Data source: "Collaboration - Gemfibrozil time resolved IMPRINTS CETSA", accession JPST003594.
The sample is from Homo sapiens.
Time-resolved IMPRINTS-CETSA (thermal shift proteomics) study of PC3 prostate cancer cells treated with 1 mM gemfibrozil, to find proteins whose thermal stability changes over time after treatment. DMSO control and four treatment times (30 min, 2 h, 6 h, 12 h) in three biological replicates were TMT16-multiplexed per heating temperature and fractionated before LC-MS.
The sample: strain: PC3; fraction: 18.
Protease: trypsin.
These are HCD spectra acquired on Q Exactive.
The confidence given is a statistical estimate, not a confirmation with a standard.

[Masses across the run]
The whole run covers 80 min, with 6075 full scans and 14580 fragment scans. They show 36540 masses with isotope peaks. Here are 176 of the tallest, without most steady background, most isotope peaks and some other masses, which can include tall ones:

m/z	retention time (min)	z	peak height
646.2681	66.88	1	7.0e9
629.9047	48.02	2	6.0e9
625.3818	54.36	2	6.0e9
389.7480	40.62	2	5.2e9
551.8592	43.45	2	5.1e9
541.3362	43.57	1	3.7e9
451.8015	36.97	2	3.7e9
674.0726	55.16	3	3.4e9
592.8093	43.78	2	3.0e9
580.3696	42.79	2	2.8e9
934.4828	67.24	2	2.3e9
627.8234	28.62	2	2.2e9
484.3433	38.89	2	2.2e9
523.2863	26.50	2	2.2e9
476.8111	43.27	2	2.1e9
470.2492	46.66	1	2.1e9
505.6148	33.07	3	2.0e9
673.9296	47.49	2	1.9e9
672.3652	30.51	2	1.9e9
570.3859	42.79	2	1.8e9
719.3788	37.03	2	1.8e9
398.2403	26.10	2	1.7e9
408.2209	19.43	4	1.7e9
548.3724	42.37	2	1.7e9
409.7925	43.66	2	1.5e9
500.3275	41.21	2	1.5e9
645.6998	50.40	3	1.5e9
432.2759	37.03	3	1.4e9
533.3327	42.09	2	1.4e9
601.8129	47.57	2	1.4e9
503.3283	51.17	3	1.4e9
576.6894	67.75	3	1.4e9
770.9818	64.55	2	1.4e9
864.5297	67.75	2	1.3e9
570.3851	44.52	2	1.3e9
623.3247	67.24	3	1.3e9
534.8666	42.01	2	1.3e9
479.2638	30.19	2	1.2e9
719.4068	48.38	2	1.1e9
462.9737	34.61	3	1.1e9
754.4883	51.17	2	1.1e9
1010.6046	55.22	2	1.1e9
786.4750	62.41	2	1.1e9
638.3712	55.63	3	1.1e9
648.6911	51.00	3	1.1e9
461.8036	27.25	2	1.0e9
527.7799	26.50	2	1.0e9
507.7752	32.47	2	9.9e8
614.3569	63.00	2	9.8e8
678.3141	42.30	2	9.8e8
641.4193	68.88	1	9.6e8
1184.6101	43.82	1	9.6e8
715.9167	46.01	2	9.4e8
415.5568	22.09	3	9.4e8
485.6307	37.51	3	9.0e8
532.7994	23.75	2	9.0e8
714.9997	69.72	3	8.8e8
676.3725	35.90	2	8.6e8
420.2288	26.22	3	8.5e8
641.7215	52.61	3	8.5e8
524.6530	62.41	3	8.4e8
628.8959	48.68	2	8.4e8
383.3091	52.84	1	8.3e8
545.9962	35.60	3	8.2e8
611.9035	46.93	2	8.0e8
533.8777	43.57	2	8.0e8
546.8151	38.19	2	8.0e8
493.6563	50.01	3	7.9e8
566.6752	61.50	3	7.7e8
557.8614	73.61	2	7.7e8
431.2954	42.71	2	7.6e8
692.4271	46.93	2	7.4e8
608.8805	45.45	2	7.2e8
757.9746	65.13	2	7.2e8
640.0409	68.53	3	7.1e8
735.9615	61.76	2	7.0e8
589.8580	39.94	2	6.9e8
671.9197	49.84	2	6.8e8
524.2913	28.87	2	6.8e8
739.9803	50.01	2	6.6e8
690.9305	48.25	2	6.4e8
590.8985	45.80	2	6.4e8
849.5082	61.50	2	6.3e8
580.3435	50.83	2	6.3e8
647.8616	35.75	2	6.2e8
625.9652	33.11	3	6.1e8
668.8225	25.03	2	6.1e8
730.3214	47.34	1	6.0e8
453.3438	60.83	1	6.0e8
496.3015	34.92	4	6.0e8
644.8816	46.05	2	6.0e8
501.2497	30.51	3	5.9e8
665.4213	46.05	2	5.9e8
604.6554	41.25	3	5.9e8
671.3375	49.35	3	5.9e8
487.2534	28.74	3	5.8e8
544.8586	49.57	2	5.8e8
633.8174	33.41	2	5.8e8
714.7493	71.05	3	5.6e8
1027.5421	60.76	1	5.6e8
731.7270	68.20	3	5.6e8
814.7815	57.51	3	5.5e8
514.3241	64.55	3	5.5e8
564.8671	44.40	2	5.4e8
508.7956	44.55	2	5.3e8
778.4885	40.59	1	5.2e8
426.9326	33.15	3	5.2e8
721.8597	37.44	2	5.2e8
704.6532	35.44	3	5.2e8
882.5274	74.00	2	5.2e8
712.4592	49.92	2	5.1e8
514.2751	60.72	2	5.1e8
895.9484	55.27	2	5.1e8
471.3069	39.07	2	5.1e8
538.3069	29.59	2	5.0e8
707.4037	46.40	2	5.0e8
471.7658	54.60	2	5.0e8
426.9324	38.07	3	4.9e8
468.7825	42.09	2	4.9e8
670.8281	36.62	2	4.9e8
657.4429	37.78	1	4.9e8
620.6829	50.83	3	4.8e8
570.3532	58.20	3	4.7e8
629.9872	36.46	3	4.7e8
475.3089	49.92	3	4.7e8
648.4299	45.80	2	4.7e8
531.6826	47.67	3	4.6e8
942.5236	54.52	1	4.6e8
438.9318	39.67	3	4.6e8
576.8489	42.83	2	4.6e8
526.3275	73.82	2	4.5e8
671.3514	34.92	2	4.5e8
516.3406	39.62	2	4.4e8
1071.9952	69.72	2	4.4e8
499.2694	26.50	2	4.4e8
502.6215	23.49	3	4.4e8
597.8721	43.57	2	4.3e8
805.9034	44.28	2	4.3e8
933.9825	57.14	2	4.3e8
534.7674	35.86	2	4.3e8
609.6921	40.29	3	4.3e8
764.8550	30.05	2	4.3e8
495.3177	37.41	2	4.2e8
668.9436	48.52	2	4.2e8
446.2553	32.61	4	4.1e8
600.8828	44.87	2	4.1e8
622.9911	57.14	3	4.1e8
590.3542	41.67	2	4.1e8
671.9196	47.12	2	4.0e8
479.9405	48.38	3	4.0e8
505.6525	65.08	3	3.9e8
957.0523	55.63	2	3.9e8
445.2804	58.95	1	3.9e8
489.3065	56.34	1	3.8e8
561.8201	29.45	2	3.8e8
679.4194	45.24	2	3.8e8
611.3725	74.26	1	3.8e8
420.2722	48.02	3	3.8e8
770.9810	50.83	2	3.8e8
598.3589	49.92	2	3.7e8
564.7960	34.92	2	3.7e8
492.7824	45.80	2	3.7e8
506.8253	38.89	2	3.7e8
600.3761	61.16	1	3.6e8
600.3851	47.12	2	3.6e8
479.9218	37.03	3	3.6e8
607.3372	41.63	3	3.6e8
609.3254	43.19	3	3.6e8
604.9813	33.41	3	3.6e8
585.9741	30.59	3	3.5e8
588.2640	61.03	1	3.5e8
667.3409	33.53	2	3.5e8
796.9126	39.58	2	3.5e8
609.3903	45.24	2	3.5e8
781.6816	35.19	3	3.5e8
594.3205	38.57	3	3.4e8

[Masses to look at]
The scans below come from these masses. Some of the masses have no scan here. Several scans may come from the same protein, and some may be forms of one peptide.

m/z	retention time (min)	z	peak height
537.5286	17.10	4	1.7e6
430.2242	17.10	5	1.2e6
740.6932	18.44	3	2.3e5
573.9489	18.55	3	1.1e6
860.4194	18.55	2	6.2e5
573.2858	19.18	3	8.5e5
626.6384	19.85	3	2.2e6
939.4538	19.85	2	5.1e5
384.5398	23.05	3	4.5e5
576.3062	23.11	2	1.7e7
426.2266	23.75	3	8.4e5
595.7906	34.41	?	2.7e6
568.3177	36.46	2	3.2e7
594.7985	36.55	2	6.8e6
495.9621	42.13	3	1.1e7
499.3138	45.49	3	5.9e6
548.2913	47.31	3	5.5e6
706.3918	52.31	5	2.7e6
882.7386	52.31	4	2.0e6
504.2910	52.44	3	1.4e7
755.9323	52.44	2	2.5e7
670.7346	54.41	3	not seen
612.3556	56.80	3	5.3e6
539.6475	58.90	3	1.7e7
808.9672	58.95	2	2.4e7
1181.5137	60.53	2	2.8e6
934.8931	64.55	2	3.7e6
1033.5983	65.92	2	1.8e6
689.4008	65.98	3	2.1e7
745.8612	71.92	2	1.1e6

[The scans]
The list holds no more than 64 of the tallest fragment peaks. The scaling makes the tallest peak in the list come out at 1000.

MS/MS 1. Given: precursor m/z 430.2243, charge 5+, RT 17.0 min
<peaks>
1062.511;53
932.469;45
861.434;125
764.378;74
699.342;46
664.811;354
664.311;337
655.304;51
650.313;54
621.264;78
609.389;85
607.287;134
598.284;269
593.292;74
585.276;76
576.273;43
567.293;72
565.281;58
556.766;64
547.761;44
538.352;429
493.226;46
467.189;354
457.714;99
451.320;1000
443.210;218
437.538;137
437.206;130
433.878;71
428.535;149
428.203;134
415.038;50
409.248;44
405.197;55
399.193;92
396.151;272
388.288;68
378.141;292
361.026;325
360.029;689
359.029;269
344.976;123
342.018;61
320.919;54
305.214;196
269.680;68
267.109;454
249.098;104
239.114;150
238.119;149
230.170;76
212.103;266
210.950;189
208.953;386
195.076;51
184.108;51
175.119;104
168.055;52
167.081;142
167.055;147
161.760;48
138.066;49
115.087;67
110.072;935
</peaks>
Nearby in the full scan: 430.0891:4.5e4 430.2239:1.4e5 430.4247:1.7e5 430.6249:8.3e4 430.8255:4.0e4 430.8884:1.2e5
ID: HEEAPGHRPTTNPNASK(+304.21)
Est. probability: 99%
Source protein: Cysteine and glycine-rich protein 1 (CSRP1, P21291)
Annotation: 451.320 is y1, 110.072 is imm. H, 267.109 is b2, 538.352 is y2, 467.189 is b4, 664.811 is b12^2+i, 664.311 is b12^2, 378.141 is b3-18, 396.151 is b3, 598.284 is b11-18^2, 212.103 is NP internal, 443.210 is b12^3, 305.214 is cleaved tag, 239.114 is a2, 607.287 is b11^2, 249.098 is b2-18, 457.714 is b8^2, 609.389 is y3, 621.264 is b6, 269.680 is y2^2, 556.766 is b10^2, 405.197 is b11^3, 655.304 is b12-18^2, 184.108 is NP-28 internal, 547.761 is b10-18^2

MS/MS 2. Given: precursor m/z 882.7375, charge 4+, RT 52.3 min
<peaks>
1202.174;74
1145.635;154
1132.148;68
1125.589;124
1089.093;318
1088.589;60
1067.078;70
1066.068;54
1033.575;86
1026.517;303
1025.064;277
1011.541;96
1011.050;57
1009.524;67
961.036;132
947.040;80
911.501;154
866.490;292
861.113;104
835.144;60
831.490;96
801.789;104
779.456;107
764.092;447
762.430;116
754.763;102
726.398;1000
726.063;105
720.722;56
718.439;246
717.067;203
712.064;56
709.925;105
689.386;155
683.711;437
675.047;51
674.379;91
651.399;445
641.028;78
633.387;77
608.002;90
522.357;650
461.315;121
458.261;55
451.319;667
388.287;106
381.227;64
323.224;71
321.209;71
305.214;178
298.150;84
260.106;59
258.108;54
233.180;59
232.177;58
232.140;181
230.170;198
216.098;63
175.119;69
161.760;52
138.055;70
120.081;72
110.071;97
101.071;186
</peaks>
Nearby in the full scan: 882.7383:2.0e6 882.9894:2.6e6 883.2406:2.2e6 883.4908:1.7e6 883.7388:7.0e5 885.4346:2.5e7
ID: (+304.21)-RPAC(+57.02)TLK(+304.21)PEC(+57.02)VQQLLVC(+57.02)SQEAK(+304.21)
Est. probability: 99%
Source protein: Cytidine deaminase (CDA, P32320)
Annotation: 726.398 is b13^3, 451.319 is y1, 522.357 is y2, 764.092 is b14^3, 651.399 is y3, 683.711 is b12^3, 1089.093 is b13^2, 1026.517 is y6, 866.490 is y5, 1025.064 is b12^2, 718.439 is b7^2, 101.071 is imm. Q, 305.214 is cleaved tag, 911.501 is b10^2, 1145.635 is b14^2, 961.036 is b11^2, 1125.589 is y7, 461.315 is b1, 762.430 is y4-17, 779.456 is y4, 709.925 is b7-17^2, 801.789 is b15^3, 831.490 is b9^2, 608.002 is b10^3, 641.028 is b11^3, 633.387 is y3-18, 1202.174 is b15^2, 381.227 is y4-18^2, 216.098 is SQ internal, 260.106 is C(+57.02)V internal, 258.108 is QE internal

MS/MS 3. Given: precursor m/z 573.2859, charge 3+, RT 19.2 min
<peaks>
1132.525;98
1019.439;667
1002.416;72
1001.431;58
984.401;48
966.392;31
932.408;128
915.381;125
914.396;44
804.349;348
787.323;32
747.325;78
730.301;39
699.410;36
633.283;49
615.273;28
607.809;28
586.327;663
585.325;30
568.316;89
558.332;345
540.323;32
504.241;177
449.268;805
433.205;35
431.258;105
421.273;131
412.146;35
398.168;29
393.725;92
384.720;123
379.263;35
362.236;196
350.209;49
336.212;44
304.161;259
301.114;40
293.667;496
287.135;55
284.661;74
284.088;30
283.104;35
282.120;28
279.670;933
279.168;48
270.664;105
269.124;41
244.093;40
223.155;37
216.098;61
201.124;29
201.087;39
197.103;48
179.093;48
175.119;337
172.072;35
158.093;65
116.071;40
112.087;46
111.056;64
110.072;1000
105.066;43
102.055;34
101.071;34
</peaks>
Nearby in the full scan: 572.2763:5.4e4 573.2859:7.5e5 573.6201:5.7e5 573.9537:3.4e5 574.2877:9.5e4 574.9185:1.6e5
ID: (+304.21)-GSHISQGNEAEER
Est. probability: 99%
Source protein: BRCA1-A complex subunit RAP80 (UIMC1, Q96RL1)
Annotation: 110.072 is imm. H, 449.268 is b2, 1019.439 is y9, 586.327 is b3, 293.667 is b3^2, 804.349 is y7, 558.332 is a3, 175.119 is y1, 304.161 is y2, 362.236 is b1, 504.241 is y4, 421.273 is a2, 932.408 is y8, 915.381 is y8-17, 384.720 is b5-18^2, 431.258 is b2-18, 1132.525 is y10, 393.725 is b5^2, 568.316 is b3-18, 747.325 is y6, 284.661 is b3-18^2, 1002.416 is y9-17, 158.093 is y1-17, 216.098 is SQ internal, 1001.431 is y9-18, 287.135 is y2-17, 633.283 is y5, 350.209 is b4^2, 112.087 is imm. R-17, 914.396 is y8-18, 301.114 is GNE internal, 244.093 is NE internal, 201.087 is EA internal, 730.301 is y6-17, 699.410 is b4, 283.104 is GNE-18 internal, 433.205 is y3, 172.072 is GN internal, 101.071 is imm. Q, 102.055 is imm. E, 787.323 is y7-17, 201.124 is IS internal, 615.273 is y5-18, 607.809 is b9^2

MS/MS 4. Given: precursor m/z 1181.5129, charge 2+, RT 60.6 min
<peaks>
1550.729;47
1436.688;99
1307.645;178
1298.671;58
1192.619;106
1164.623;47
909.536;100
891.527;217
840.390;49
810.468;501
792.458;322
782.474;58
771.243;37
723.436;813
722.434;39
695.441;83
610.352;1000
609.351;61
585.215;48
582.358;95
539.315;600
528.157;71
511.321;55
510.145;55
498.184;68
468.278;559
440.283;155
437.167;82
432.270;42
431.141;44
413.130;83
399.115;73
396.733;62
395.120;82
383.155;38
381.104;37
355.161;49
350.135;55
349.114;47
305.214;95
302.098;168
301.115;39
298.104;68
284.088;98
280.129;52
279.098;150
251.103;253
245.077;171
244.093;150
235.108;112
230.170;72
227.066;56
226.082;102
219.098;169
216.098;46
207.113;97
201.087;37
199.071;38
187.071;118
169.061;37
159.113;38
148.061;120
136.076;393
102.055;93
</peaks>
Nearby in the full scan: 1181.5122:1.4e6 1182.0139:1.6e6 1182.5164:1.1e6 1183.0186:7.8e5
ID: (+304.21)-YAALSVD(-18.01)GEDENEGEDYAE
Est. probability: 70%
Lower-ranked matches: (+304.21)-YAALSVDGE(-18.01)DENEGEDYAE 10%; (+304.21)-YAALSVDGED(-18.01)ENEGEDYAE 5%; none of these 15%
Positional isomers that this scan does not fully resolve.
Source protein: Eukaryotic translation initiation factor 4B (EIF4B, P23588)
Annotation, taking the likeliest candidate: 610.352 is b3, 723.436 is b4, 539.315 is b2, 468.278 is b1, 810.468 is b5, 136.076 is imm. Y, 792.458 is b5-18, 251.103 is DY-28 internal, 891.527 is b6-18, 1307.645 is b10, 245.077 is ED internal, 219.098 is y2, 302.098 is GED internal, 440.283 is a1, 244.093 is EN internal, 279.098 is DY internal, 148.061 is y1, 187.071 is GE internal, 235.108 is YA internal, 1192.619 is b9, 226.082 is EN-18 internal, 909.536 is b6, 1436.688 is b11, 284.088 is D(-18.01)GE internal, 207.113 is YA-28 internal, 582.358 is a3, 305.214 is cleaved tag, 102.055 is imm. E, 695.441 is a4, 399.115 is D(-18.01)GED internal, 782.474 is a5, 227.066 is ED-18 internal, 350.135 is DYA internal, 511.321 is a2, 1550.729 is b12, 1164.623 is a9, 216.098 is EN-28 internal, 431.141 is GEDE internal, 301.115 is NEG internal, 383.155 is VD(-18.01)GE internal, 169.061 is GE-18 internal, 201.087 is y2-18

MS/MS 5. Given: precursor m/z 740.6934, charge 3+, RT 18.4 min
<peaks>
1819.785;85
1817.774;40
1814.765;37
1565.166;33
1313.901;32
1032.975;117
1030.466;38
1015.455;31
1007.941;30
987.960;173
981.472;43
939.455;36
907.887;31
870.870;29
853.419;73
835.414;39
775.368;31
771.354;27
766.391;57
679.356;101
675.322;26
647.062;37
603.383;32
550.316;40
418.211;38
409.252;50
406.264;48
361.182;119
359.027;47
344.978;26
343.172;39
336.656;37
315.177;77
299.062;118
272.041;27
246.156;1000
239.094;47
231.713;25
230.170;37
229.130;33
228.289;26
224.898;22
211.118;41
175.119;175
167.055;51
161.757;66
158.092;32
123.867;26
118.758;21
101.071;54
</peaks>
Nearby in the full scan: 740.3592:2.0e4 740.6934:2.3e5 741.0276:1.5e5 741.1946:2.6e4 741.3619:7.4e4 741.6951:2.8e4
ID: (+304.21)-TGSESSQTGTSTTSSRN(+0.98)AR
Est. probability: 99%
Source protein: Eukaryotic translation initiation factor 4B (EIF4B, P23588)
Annotation: 246.156 is y2, 175.119 is y1, 987.960 is b17^2, 361.182 is y3, 679.356 is b4, 853.419 is b6, 766.391 is b5, 101.071 is imm. Q, 406.264 is b1, 981.472 is b7, 550.316 is b3, 343.172 is y3-18, 835.414 is b6-18, 229.130 is y2-17, 158.092 is y1-17, 775.368 is y7-17, 771.354 is y15^2, 675.322 is y13-18^2

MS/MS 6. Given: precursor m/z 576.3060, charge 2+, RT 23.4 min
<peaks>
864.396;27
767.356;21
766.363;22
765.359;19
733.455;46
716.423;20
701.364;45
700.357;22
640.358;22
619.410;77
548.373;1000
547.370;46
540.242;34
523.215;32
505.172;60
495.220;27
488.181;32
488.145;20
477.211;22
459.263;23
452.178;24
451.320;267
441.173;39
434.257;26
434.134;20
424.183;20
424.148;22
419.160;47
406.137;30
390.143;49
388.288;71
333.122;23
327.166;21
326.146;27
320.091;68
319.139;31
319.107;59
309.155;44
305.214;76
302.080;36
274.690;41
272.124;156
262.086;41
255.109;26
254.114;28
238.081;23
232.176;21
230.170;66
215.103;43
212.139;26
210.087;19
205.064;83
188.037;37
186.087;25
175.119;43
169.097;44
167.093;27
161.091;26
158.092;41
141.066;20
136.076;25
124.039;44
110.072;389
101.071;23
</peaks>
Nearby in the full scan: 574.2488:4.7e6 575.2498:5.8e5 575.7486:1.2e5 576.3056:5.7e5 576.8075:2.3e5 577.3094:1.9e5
ID: VDGM(+15.99)NAPK(+304.21)
Est. probability: 99%
Source protein: Eukaryotic translation initiation factor 4B (EIF4B, P23588)
Annotation: 548.373 is y2, 451.320 is y1, 272.124 is b3, 205.064 is GM(+15.99) internal, 619.410 is y3, 305.214 is cleaved tag, 320.091 is DGM(+15.99) internal, 319.107 is GM(+15.99)N internal, 390.143 is GM(+15.99)NA internal, 419.160 is b4, 733.455 is y4, 169.097 is AP internal, 215.103 is b2, 262.086 is M(+15.99)N internal, 158.092 is NA-28 internal, 540.242 is b6-64, 254.114 is b3-18, 186.087 is NA internal, 333.122 is M(+15.99)NA internal, 716.423 is y4-17, 434.134 is DGM(+15.99)N internal

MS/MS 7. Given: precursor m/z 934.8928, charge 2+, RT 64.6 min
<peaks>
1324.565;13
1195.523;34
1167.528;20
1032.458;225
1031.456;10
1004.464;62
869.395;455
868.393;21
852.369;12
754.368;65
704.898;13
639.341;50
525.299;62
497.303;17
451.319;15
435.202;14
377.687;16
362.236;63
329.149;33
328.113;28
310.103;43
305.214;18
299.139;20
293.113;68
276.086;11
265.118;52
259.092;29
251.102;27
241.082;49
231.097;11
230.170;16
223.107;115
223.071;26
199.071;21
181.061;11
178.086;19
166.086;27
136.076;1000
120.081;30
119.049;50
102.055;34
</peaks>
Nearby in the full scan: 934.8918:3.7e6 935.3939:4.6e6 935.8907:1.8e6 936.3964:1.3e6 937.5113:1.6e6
ID: (+304.21)-GYNDDYYEESYF
Est. probability: 99%
Source protein: Emerin (EMD, P50402)
Annotation: 136.076 is imm. Y, 869.395 is b5, 1032.458 is b6, 223.107 is SY-28 internal, 293.113 is YE internal, 754.368 is b4, 362.236 is b1, 1004.464 is a6, 525.299 is b2, 265.118 is YE-28 internal, 639.341 is b3, 241.082 is EE-18 internal, 1195.523 is b7, 102.055 is imm. E, 329.149 is y2, 120.081 is imm. F, 259.092 is EE internal, 166.086 is y1, 251.102 is SY internal, 1167.528 is a7, 305.214 is cleaved tag, 497.303 is a2, 1324.565 is b8, 852.369 is b5-17, 231.097 is EE-28 internal

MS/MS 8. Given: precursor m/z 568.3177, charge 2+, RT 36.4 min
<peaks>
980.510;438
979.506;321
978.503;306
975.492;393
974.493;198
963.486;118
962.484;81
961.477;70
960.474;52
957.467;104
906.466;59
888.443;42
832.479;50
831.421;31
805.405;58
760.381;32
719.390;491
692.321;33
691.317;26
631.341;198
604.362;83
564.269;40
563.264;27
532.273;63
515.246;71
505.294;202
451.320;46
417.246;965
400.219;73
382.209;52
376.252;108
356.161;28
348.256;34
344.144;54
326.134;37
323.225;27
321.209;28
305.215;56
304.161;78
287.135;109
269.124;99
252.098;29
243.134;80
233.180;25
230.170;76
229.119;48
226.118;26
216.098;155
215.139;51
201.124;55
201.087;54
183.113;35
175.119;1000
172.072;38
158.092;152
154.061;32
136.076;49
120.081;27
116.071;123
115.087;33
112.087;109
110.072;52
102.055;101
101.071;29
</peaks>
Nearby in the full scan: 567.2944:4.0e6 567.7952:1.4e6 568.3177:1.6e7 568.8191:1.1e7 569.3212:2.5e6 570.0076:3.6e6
ID: (+304.21)-AEVDLER
Est. probability: 90%
Source protein: GMP reductase 1 (GMPR, P36959) (or a close relative)
Annotation: 175.119 is y1, 417.246 is y3, 719.390 is b4, 505.294 is b2, 631.341 is y5, 158.092 is y1-17, 112.087 is imm. R-17, 287.135 is y2-17, 376.252 is b1, 102.055 is imm. E, 604.362 is b3, 243.134 is LE internal, 304.161 is y2, 400.219 is y3-17, 515.246 is y4-17, 532.273 is y4, 305.215 is cleaved tag, 201.124 is EV-28 internal, 344.144 is EVD internal, 215.139 is LE-28 internal, 832.479 is b5, 229.119 is EV internal, 326.134 is EVD-18 internal, 348.256 is a1, 760.381 is y6

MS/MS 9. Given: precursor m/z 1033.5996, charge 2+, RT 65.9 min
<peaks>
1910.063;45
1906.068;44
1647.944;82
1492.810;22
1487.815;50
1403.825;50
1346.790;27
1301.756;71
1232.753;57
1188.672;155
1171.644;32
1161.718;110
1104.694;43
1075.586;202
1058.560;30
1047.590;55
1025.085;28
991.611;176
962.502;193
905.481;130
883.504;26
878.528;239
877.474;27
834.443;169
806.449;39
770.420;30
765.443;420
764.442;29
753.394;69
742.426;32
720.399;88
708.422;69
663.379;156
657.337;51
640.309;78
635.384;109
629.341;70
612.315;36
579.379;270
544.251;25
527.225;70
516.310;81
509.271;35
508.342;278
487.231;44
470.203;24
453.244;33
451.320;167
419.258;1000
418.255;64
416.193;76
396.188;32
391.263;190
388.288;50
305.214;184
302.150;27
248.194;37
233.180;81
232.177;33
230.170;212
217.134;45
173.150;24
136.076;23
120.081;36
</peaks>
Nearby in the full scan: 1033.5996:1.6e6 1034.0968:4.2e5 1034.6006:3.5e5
ID: (+304.21)-NPFGNAGLLLGEAGK(+304.21)
Est. probability: 99%
Source protein: Very long-chain specific acyl-CoA dehydrogenase, mitochondrial (ACADVL, P49748)
Annotation: 419.258 is b1, 765.443 is y5, 508.342 is y2, 579.379 is y3, 878.528 is y6, 1075.586 is b8, 962.502 is b7, 391.263 is a1, 305.214 is cleaved tag, 991.611 is y7, 834.443 is b5, 451.320 is y1, 663.379 is b3, 1188.672 is b9, 905.481 is b6, 1161.718 is y9, 635.384 is a3, 720.399 is b4, 1647.944 is y14, 516.310 is b2, 416.193 is PFGN internal, 1301.756 is b10, 708.422 is y4, 1232.753 is y10, 1047.590 is a8, 1487.815 is b12, 1403.825 is y12, 487.231 is PFGNA internal, 1104.694 is y8, 806.449 is a5, 120.081 is imm. F, 1171.644 is b9-17, 1058.560 is b8-17, 1025.085 is parent-17^2, 1346.790 is y11, 302.150 is PFG internal, 544.251 is PFGNAG internal

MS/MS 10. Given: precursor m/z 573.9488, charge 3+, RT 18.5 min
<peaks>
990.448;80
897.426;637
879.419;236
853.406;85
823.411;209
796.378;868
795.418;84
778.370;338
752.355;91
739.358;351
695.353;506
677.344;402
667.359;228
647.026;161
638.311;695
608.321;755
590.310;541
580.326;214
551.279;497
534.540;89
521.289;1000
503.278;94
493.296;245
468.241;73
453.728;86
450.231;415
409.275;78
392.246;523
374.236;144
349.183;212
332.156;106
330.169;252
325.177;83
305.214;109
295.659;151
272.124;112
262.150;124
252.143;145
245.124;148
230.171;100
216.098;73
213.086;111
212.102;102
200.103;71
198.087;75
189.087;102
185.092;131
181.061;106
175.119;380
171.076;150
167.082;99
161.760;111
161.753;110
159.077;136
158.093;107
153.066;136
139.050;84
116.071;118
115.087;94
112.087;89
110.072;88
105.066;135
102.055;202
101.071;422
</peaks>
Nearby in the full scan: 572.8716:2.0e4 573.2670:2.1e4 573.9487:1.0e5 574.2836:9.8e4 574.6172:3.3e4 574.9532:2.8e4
ID: (+304.21)-SESSQTGTSTTSSR
Est. probability: 99%
Source protein: Eukaryotic translation initiation factor 4B (EIF4B, P23588)
Annotation: 521.289 is b2, 796.378 is y8, 608.321 is b3, 638.311 is y6, 897.426 is y9, 590.310 is b3-18, 392.246 is b1, 695.353 is b4, 551.279 is y5, 101.071 is imm. Q, 450.231 is y4, 677.344 is b4-18, 175.119 is y1, 739.358 is y7, 778.370 is y8-18, 493.296 is a2, 879.419 is y9-18, 667.359 is a4, 580.326 is a3, 349.183 is y3, 823.411 is b5, 102.055 is imm. E, 171.076 is TS-18 internal, 245.124 is y2-17, 159.077 is TG internal, 262.150 is y2, 305.214 is cleaved tag, 158.093 is y1-17, 332.156 is y3-17, 189.087 is TS internal, 503.278 is b2-18, 112.087 is imm. R-17, 795.418 is a5, 198.087 is SQ-18 internal, 216.098 is SQ internal

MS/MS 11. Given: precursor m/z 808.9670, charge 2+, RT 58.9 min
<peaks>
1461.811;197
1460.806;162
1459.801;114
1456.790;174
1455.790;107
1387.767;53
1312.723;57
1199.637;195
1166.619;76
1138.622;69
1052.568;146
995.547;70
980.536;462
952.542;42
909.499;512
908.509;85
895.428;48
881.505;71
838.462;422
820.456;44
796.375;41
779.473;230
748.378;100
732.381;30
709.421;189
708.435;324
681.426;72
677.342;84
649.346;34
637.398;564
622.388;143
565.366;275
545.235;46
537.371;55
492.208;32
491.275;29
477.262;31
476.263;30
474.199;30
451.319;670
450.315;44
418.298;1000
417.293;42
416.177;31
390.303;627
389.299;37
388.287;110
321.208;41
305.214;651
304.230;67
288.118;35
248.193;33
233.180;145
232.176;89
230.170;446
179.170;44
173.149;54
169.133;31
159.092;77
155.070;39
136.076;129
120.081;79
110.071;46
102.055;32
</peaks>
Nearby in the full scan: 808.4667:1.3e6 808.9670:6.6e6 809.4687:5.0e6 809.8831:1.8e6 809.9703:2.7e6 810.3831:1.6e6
ID: (+304.21)-IFGSEAAWK(+304.21)
Est. probability: 99%
Source protein: Very long-chain specific acyl-CoA dehydrogenase, mitochondrial (ACADVL, P49748)
Annotation: 418.298 is b1, 451.319 is y1, 305.214 is cleaved tag, 390.303 is a1, 637.398 is y2, 909.499 is b6, 980.536 is b7, 838.462 is b5, 708.435 is y3, 565.366 is b2, 779.473 is y4, 1199.637 is y8, 709.421 is b4, 1052.568 is y7, 622.388 is b3, 908.509 is y5, 120.081 is imm. F, 159.092 is imm. W, 1166.619 is b8, 681.426 is a4, 881.505 is a6, 995.547 is y6, 1138.622 is a8, 537.371 is a2, 820.456 is b5-18, 952.542 is a7, 288.118 is SEA internal, 102.055 is imm. E

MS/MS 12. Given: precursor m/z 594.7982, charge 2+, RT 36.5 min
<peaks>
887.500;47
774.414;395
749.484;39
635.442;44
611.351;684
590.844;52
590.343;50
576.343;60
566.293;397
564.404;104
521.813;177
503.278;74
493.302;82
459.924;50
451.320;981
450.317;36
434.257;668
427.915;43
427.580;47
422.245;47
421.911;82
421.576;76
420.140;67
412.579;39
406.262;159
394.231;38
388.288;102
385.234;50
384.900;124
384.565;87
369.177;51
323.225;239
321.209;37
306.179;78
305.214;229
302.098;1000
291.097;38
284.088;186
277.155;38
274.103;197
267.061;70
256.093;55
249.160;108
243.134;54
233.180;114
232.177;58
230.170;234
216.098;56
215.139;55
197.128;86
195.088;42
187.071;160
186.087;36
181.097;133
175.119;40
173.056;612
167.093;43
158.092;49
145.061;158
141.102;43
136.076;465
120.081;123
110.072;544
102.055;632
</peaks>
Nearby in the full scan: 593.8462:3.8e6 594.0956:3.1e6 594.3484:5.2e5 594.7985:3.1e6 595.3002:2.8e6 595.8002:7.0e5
ID: DGEIYC(+57.02)K(+304.21)
Est. probability: 95%
Source protein: Cysteine and glycine-rich protein 1 (CSRP1, P21291) (or a close relative)
Annotation: 302.098 is b3, 451.320 is y1, 611.351 is y2, 102.055 is imm. E, 173.056 is b2, 136.076 is imm. Y, 774.414 is y3, 305.214 is cleaved tag, 274.103 is a3, 284.088 is b3-18, 187.071 is GE internal, 145.061 is a2, 249.160 is IY-28 internal, 215.139 is EI-28 internal, 243.134 is EI internal, 887.500 is y4, 277.155 is IY internal

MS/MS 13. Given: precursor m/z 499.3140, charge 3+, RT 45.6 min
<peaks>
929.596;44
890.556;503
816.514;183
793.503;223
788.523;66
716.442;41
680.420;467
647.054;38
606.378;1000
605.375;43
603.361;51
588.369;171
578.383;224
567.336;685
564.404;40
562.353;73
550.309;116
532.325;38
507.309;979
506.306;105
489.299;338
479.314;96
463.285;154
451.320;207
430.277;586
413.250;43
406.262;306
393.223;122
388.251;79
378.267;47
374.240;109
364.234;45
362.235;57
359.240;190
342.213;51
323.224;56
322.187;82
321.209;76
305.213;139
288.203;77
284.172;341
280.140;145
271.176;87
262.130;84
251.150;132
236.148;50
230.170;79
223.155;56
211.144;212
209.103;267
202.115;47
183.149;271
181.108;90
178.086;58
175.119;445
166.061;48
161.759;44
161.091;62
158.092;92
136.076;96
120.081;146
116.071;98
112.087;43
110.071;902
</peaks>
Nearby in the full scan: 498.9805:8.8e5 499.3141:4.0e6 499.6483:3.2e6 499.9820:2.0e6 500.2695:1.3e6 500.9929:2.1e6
ID: (+304.21)-TTVPLLHAAIR
Est. probability: 99%
Source protein: Sorbitol dehydrogenase (SORD, Q00796)
Annotation: 606.378 is b3, 507.309 is b2, 110.071 is imm. H, 567.336 is y5, 430.277 is y4, 890.556 is y8, 680.420 is y6, 175.119 is y1, 284.172 is y5^2, 489.299 is b2-18, 406.262 is b1, 183.149 is PL-28 internal, 209.103 is HA internal, 578.383 is a3, 793.503 is y7, 211.144 is PL internal, 359.240 is y3, 816.514 is b5, 588.369 is b3-18, 280.140 is HAA internal, 305.213 is cleaved tag, 251.150 is LH internal, 393.223 is LHAA internal, 550.309 is y5-17, 479.314 is a2, 158.092 is y1-17, 181.108 is HA-28 internal, 271.176 is y2-17, 322.187 is LHA internal, 288.203 is y2, 788.523 is a5, 223.155 is LH-28 internal, 603.361 is PLLHAA internal, 342.213 is y3-17, 378.267 is a1, 364.234 is LLH internal, 929.596 is b6, 112.087 is imm. R-17, 413.250 is y4-17, 532.325 is PLLHA internal

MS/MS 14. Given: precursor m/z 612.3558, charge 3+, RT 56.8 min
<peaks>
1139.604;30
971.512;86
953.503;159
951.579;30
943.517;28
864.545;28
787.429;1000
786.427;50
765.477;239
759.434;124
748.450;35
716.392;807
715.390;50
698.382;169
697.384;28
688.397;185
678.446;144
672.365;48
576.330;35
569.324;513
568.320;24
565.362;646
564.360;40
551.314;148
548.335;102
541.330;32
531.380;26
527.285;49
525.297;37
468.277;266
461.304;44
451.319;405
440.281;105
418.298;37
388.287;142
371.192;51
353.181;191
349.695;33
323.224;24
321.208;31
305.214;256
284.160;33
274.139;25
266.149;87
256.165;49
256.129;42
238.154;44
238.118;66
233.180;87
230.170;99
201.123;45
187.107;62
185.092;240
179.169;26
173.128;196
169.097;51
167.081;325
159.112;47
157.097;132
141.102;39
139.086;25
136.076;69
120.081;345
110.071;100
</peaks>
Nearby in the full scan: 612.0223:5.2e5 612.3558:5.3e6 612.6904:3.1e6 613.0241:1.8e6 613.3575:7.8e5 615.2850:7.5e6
ID: (+304.21)-YTFAPSVSLNK(+304.21)
Est. probability: 99%
Source protein: PDZ and LIM domain protein 7 (PDLIM7, Q9NR12)
Annotation: 787.429 is b4, 716.392 is b3, 565.362 is y2, 569.324 is b2, 451.319 is y1, 120.081 is imm. F, 167.081 is PS-18 internal, 468.277 is b1, 305.214 is cleaved tag, 185.092 is PS internal, 765.477 is y4, 173.128 is SL-28 internal, 688.397 is a3, 698.382 is b3-18, 953.503 is b6-18, 551.314 is b2-18, 678.446 is y3, 157.097 is PS-28 internal, 759.434 is a4, 440.281 is a1, 548.335 is y2-17, 266.149 is PSV-18 internal, 971.512 is b6, 136.076 is imm. Y, 238.118 is APS-18 internal, 187.107 is SV internal, 371.192 is PSVS internal, 169.097 is AP internal, 159.112 is SV-28 internal, 201.123 is SL internal, 256.129 is APS internal, 141.102 is AP-28 internal, 748.450 is y4-17, 284.160 is PSV internal, 541.330 is a2, 1139.604 is b8-18, 951.579 is y6, 943.517 is a6, 864.545 is y5, 274.139 is SVS internal

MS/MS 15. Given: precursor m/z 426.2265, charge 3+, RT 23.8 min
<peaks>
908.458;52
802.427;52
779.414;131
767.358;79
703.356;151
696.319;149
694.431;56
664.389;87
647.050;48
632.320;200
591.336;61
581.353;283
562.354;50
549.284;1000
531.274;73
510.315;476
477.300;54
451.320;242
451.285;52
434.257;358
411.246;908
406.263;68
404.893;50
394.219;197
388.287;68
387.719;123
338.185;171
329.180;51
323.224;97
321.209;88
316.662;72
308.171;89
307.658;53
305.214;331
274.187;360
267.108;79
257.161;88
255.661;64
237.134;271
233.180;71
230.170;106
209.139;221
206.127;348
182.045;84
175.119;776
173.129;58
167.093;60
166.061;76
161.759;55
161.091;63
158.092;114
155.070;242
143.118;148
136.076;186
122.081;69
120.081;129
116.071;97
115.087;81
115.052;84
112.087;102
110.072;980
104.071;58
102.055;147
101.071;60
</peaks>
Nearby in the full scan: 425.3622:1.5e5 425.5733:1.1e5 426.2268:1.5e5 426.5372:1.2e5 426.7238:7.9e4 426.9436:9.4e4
ID: (+304.21)-EDM(+15.99)AVHVR
Est. probability: 99%
Source protein: E3 ubiquitin-protein ligase HUWE1 (HUWE1, Q7Z6Z7)
Annotation: 549.284 is b2, 110.072 is imm. H, 411.246 is y3, 175.119 is y1, 510.315 is y4, 274.187 is y2, 434.257 is b1, 206.127 is y3^2, 305.214 is cleaved tag, 581.353 is y5, 237.134 is VH internal, 209.139 is VH-28 internal, 632.320 is b3-64, 394.219 is y3-17, 703.356 is b4-64, 696.319 is b3, 102.055 is imm. E, 779.414 is y7-64, 158.092 is y1-17, 112.087 is imm. R-17, 308.171 is AVH internal, 257.161 is y2-17, 664.389 is y6-64, 767.358 is b4, 531.274 is b2-18, 406.263 is a1, 255.661 is y4^2, 802.427 is b5-64, 404.893 is parent-64^3

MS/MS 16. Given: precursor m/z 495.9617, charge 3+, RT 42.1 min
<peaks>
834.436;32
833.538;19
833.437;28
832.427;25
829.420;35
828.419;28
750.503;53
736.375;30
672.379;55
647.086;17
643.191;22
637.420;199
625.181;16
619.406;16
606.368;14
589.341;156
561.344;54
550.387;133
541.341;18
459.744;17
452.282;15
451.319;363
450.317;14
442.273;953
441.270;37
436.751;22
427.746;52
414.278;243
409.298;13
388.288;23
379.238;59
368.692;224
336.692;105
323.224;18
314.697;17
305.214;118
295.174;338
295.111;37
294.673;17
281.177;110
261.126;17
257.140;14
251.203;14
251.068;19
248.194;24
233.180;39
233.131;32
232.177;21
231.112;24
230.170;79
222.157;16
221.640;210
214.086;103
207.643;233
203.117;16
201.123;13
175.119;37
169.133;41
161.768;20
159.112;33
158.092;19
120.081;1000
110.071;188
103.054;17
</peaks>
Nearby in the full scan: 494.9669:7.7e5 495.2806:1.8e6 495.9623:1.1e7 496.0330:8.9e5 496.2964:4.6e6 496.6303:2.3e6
ID: (+304.21)-HFM(+15.99)LSVK(+304.21)
Est. probability: 99%
Source protein: Recombining binding protein suppressor of hairless (RBPJ, Q06330)
Annotation: 120.081 is imm. F, 442.273 is b1, 451.319 is y1, 295.174 is b2^2, 414.278 is a1, 368.692 is b3^2, 221.640 is b1^2, 637.420 is y3, 110.071 is imm. H, 589.341 is b2, 550.387 is y2, 305.214 is cleaved tag, 672.379 is b3-64, 561.344 is a2, 750.503 is y4, 295.111 is FM(+15.99) internal, 233.131 is M(+15.99)L-28 internal, 736.375 is b3, 833.538 is y5-64, 261.126 is M(+15.99)L internal, 459.744 is b5-18^2, 619.406 is y3-18, 201.123 is LS internal

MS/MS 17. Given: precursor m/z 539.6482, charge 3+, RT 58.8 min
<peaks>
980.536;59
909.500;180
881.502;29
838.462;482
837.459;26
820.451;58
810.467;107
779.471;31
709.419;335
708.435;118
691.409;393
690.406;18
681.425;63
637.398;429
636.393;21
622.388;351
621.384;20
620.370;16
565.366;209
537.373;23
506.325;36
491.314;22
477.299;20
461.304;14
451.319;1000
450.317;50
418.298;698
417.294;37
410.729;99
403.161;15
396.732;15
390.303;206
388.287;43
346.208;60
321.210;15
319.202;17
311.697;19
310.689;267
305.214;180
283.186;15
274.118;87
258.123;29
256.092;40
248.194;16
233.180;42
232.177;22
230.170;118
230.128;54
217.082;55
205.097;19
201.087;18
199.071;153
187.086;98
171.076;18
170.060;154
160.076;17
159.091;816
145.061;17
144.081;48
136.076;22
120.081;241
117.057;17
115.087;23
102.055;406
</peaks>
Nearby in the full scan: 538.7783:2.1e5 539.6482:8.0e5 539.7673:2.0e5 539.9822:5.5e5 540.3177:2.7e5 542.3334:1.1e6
Same neutral mass as scan 11, at another charge and at about the same time. The peaks in common include that scan's b4, b5, b6, b7, y1, y2, y3 and y4.
ID: (+304.21)-IFGSEAAWK(+304.21)
Est. probability: 99%
Source protein: Very long-chain specific acyl-CoA dehydrogenase, mitochondrial (ACADVL, P49748)
Annotation: 451.319 is y1, 159.091 is imm. W, 418.298 is b1, 838.462 is b5, 637.398 is y2, 102.055 is imm. E, 691.409 is b4-18, 622.388 is b3, 709.419 is b4, 310.689 is y2-17^2, 120.081 is imm. F, 565.366 is b2, 390.303 is a1, 305.214 is cleaved tag, 909.500 is b6, 199.071 is SE-18 internal, 708.435 is y3, 810.467 is a5, 681.425 is a4, 346.208 is y3-17^2, 980.536 is b7, 820.451 is b5-18, 217.082 is SE internal, 230.128 is AW-28 internal, 779.471 is y4, 881.502 is a6, 258.123 is AW internal, 537.373 is a2, 205.097 is FG internal, 201.087 is EA internal, 319.202 is y2^2, 145.061 is GS internal, 620.370 is y2-17

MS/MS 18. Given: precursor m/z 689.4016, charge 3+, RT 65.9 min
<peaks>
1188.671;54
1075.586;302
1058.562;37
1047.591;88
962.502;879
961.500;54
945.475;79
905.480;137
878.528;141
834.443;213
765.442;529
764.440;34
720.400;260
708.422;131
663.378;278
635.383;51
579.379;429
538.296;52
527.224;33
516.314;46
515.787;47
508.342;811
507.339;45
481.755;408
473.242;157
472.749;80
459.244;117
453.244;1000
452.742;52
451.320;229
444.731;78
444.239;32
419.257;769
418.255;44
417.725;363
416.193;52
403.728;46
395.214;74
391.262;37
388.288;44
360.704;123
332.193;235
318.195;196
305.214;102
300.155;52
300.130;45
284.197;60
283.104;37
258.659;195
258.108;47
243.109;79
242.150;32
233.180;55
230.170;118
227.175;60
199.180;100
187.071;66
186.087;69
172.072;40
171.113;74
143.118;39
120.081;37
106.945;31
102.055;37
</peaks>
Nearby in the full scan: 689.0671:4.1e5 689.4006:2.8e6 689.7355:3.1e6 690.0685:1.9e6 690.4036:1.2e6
The same neutral mass as scan 9, in a different charge state and at about the same time. Recurring here: that scan's b8, b9, y1, y2, y3, y4, y5 and y6.
ID: (+304.21)-NPFGNAGLLLGEAGK(+304.21)
Est. probability: 99%
Source protein: Very long-chain specific acyl-CoA dehydrogenase, mitochondrial (ACADVL, P49748)
Annotation: 962.502 is b7, 508.342 is y2, 419.257 is b1, 765.442 is y5, 579.379 is y3, 1075.586 is b8, 663.378 is b3, 720.400 is b4, 451.320 is y1, 834.443 is b5, 878.528 is y6, 905.480 is b6, 708.422 is y4, 305.214 is cleaved tag, 199.180 is LL-28 internal, 1047.591 is a8, 945.475 is b7-17, 243.109 is GNA internal, 171.113 is GL internal, 186.087 is NA internal, 187.071 is GE internal, 284.197 is GLL internal, 227.175 is LL internal, 1188.671 is b9, 300.155 is LGE internal, 416.193 is PFGN internal, 635.383 is a3, 258.108 is GEA internal, 516.314 is b2, 300.130 is GNAG internal, 172.072 is GN internal, 143.118 is GL-28 internal, 391.262 is a1, 120.081 is imm. F, 1058.562 is b8-17, 102.055 is imm. E, 242.150 is AGL internal

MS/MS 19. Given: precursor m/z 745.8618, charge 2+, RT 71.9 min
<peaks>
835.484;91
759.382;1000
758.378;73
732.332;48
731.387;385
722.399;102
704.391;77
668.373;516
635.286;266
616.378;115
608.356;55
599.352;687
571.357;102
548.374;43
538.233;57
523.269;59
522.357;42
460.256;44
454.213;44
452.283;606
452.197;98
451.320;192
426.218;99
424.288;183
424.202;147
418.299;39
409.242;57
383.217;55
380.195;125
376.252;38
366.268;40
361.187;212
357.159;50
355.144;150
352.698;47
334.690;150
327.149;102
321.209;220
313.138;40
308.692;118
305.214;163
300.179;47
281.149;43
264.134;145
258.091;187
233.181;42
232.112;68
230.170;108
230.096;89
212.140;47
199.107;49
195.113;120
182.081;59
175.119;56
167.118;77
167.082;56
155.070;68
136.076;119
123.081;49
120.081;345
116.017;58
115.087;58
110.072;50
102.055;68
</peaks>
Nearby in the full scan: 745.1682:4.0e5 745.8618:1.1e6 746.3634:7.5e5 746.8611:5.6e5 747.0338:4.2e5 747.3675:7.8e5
ID: (+304.21)-FFC(+57.02)PPPC(+57.02)VY
Est. probability: 99%
Source protein: Recombining binding protein suppressor of hairless (RBPJ, Q06330) (or a close relative)
Annotation: 759.382 is b3, 599.352 is b2, 452.283 is b1, 731.387 is a3, 120.081 is imm. F, 635.286 is y5, 258.091 is C(+57.02)P internal, 424.288 is a1, 305.214 is cleaved tag, 355.144 is C(+57.02)PP internal, 195.113 is PP internal, 136.076 is imm. Y, 571.357 is a2, 452.197 is C(+57.02)PPP internal, 230.096 is C(+57.02)P-28 internal, 167.118 is PP-28 internal, 182.081 is y1, 538.233 is y4, 357.159 is PC(+57.02)V internal, 732.332 is y6, 454.213 is PPC(+57.02)V internal, 281.149 is y2

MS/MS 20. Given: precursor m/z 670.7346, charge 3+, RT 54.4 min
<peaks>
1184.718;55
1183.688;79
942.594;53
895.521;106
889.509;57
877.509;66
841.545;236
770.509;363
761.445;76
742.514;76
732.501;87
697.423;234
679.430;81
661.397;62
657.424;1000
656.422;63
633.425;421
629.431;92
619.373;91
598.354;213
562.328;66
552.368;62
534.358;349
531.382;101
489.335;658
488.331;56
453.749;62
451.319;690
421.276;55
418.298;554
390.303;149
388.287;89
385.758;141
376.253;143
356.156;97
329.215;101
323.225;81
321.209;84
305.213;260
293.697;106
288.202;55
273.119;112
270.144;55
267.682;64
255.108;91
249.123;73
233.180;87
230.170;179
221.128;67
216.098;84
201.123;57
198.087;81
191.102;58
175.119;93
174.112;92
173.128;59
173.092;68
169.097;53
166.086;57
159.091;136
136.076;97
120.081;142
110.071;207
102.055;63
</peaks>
ID: (+304.21)-LAPALATGNTVVM(+15.99)K(+304.21)
Est. probability: 99%
Source protein: Aldehyde dehydrogenase X, mitochondrial (ALDH1B1, P30837)
Annotation: 657.424 is b4, 451.319 is y1, 489.335 is b2, 418.298 is b1, 633.425 is y3-64, 770.509 is b5, 534.358 is y2-64, 305.213 is cleaved tag, 841.545 is b6, 697.423 is y3, 598.354 is y2, 390.303 is a1, 273.119 is TGN internal, 629.431 is a4, 255.108 is TGN-18 internal, 216.098 is NT internal, 198.087 is NT-18 internal, 742.514 is a5, 173.092 is AT internal, 173.128 is TV-28 internal, 201.123 is TV internal, 942.594 is b7, 169.097 is AP internal

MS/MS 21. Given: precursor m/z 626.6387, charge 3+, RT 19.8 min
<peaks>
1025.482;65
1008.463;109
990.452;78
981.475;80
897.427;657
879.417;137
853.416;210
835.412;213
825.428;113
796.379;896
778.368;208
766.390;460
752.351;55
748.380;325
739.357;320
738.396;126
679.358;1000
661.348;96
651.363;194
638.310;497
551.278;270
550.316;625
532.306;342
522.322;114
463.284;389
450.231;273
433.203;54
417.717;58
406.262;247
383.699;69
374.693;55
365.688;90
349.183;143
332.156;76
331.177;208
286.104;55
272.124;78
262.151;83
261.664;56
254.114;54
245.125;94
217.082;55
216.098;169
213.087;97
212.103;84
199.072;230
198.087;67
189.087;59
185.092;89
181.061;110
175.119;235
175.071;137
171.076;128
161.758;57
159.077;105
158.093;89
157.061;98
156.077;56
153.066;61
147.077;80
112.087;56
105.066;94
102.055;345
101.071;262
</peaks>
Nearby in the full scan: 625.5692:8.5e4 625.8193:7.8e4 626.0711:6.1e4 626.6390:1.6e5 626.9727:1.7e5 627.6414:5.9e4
Relative to scan 10, this peptide measures about 158.07 Da heavier. The peaks in common include scan 10's y2, y3, y4, y5, y6, y7, y8 and y9. Moved by the same mass: that scan's b1 to 550.316 (b3 here), b2 to 679.358 (b4 here), b3 to 766.390 (b5 here), b4 to 853.416 (b6 here), b5 to 981.475 (b7 here).
ID: (+304.21)-TGSESSQTGTSTTSSR
Est. probability: 99%
Source protein: Eukaryotic translation initiation factor 4B (EIF4B, P23588)
Annotation: 679.358 is b4, 796.379 is y8, 897.427 is y9, 550.316 is b3, 638.310 is y6, 766.390 is b5, 463.284 is b2, 102.055 is imm. E, 532.306 is b3-18, 748.380 is b5-18, 739.357 is y7, 450.231 is y4, 551.278 is y5, 101.071 is imm. Q, 406.262 is b1, 175.119 is y1, 199.072 is SE-18 internal, 835.412 is b6-18, 853.416 is b6, 778.368 is y8-18, 651.363 is a4, 216.098 is SQ internal, 349.183 is y3, 175.071 is SS internal, 879.417 is y9-18, 171.076 is TS-18 internal, 738.396 is a5, 522.322 is a3, 825.428 is a6, 1008.463 is y10-17, 159.077 is TG internal, 157.061 is SS-18 internal, 661.348 is b4-18, 245.125 is y2-17, 158.093 is y1-17, 262.151 is y2, 981.475 is b7, 147.077 is SS-28 internal, 332.156 is y3-17, 198.087 is SQ-18 internal, 1025.482 is y10, 189.087 is TS internal, 112.087 is imm. R-17, 217.082 is SE internal, 433.203 is y4-17

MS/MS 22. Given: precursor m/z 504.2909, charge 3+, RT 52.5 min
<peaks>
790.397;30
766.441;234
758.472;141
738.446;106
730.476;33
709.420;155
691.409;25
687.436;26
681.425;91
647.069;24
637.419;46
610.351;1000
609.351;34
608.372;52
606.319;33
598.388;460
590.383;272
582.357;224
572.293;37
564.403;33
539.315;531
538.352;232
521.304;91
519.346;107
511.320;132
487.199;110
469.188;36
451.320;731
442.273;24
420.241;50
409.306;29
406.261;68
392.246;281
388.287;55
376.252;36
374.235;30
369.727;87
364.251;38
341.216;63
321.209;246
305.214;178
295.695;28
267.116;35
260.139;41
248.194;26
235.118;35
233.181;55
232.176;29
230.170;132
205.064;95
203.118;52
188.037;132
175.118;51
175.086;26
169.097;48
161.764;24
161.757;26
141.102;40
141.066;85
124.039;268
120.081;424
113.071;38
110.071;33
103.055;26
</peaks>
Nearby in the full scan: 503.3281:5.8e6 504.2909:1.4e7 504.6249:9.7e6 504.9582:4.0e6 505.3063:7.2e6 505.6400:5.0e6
ID: (+304.21)-SFAVGM(+15.99)FK(+304.21)
Est. probability: 99%
Source protein: Very long-chain specific acyl-CoA dehydrogenase, mitochondrial (ACADVL, P49748)
Annotation: 610.351 is b3, 451.320 is y1, 539.315 is b2, 598.388 is y2, 120.081 is imm. F, 392.246 is b1, 766.441 is b5, 582.357 is a3, 305.214 is cleaved tag, 709.420 is b4, 511.320 is a2, 738.446 is a5, 205.064 is GM(+15.99) internal, 681.425 is a4, 521.304 is b2-18, 364.251 is a1, 691.409 is b4-18
Apparently also in the isolation window: (+304.21)-TIAPALVSK(+304.21)/3 at m/z 503.33, with 519.346 is b2, 538.352 is y2, 590.383 is b3, 637.419 is y3, 687.436 is b4, 758.472 is b5

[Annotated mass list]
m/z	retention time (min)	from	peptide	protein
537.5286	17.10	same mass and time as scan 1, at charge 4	HEEAPGHRPTTNPNASK(+304.21)	CSRP1
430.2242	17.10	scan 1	HEEAPGHRPTTNPNASK(+304.21)	CSRP1
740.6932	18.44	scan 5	(+304.21)-TGSESSQTGTSTTSSRN(+0.98)AR	EIF4B
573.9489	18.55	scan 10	(+304.21)-SESSQTGTSTTSSR	EIF4B
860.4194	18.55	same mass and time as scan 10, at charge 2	(+304.21)-SESSQTGTSTTSSR	EIF4B
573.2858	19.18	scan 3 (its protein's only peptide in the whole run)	(+304.21)-GSHISQGNEAEER	UIMC1 (rests on one peptide)
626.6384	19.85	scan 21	(+304.21)-TGSESSQTGTSTTSSR	EIF4B
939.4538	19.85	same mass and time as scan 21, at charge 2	(+304.21)-TGSESSQTGTSTTSSR	EIF4B
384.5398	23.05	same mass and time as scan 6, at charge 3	VDGM(+15.99)NAPK(+304.21)	EIF4B
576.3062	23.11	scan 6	VDGM(+15.99)NAPK(+304.21)	EIF4B
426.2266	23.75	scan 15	(+304.21)-EDM(+15.99)AVHVR	HUWE1
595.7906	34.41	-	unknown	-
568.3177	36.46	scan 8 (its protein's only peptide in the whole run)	(+304.21)-AEVDLER	GMPR (or a close relative) (rests on one peptide)
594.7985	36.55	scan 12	DGEIYC(+57.02)K(+304.21)	CSRP1 (or a close relative)
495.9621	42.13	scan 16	(+304.21)-HFM(+15.99)LSVK(+304.21)	RBPJ
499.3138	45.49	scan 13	(+304.21)-TTVPLLHAAIR	SORD
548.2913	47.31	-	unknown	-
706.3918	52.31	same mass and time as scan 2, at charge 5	(+304.21)-RPAC(+57.02)TLK(+304.21)PEC(+57.02)VQQLLVC(+57.02)SQEAK(+304.21)	CDA
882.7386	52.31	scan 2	(+304.21)-RPAC(+57.02)TLK(+304.21)PEC(+57.02)VQQLLVC(+57.02)SQEAK(+304.21)	CDA
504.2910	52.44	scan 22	(+304.21)-SFAVGM(+15.99)FK(+304.21)	ACADVL
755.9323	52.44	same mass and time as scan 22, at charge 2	(+304.21)-SFAVGM(+15.99)FK(+304.21)	ACADVL
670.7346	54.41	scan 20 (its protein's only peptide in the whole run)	(+304.21)-LAPALATGNTVVM(+15.99)K(+304.21)	ALDH1B1 (rests on one peptide)
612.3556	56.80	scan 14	(+304.21)-YTFAPSVSLNK(+304.21)	PDLIM7
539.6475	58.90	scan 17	(+304.21)-IFGSEAAWK(+304.21)	ACADVL
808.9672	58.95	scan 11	(+304.21)-IFGSEAAWK(+304.21)	ACADVL
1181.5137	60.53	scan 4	(+304.21)-YAALSVD(-18.01)GEDENEGEDYAE (site uncertain)	EIF4B
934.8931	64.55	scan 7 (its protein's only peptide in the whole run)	(+304.21)-GYNDDYYEESYF	EMD (rests on one peptide)
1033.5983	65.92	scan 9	(+304.21)-NPFGNAGLLLGEAGK(+304.21)	ACADVL
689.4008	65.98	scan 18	(+304.21)-NPFGNAGLLLGEAGK(+304.21)	ACADVL
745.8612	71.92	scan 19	(+304.21)-FFC(+57.02)PPPC(+57.02)VY	RBPJ (or a close relative)

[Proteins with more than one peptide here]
- Scans 1 and 12: 2 peptides of Cysteine and glycine-rich protein 1 (CSRP1, P21291). These scans cover residues 92-108 and 162-168 of its 193 residues. 1 of the peptides could also come from a close relative.
- Scans 4, 5, 6, 10 and 21: 5 peptides of Eukaryotic translation initiation factor 4B (EIF4B, P23588). These scans cover residues 420-438, 530-537 and 593-611 of its 611 residues.
- Scans 9, 11, 17, 18 and 22: 3 peptides of Very long-chain specific acyl-CoA dehydrogenase, mitochondrial (ACADVL, P49748). These scans cover residues 72-79, 420-428 and 493-507 of its 655 residues.
- Scans 16 and 19: 2 peptides of Recombining binding protein suppressor of hairless (RBPJ, Q06330). These scans cover residues 66-74 and 138-144 of its 500 residues. 1 of the peptides could also come from a close relative.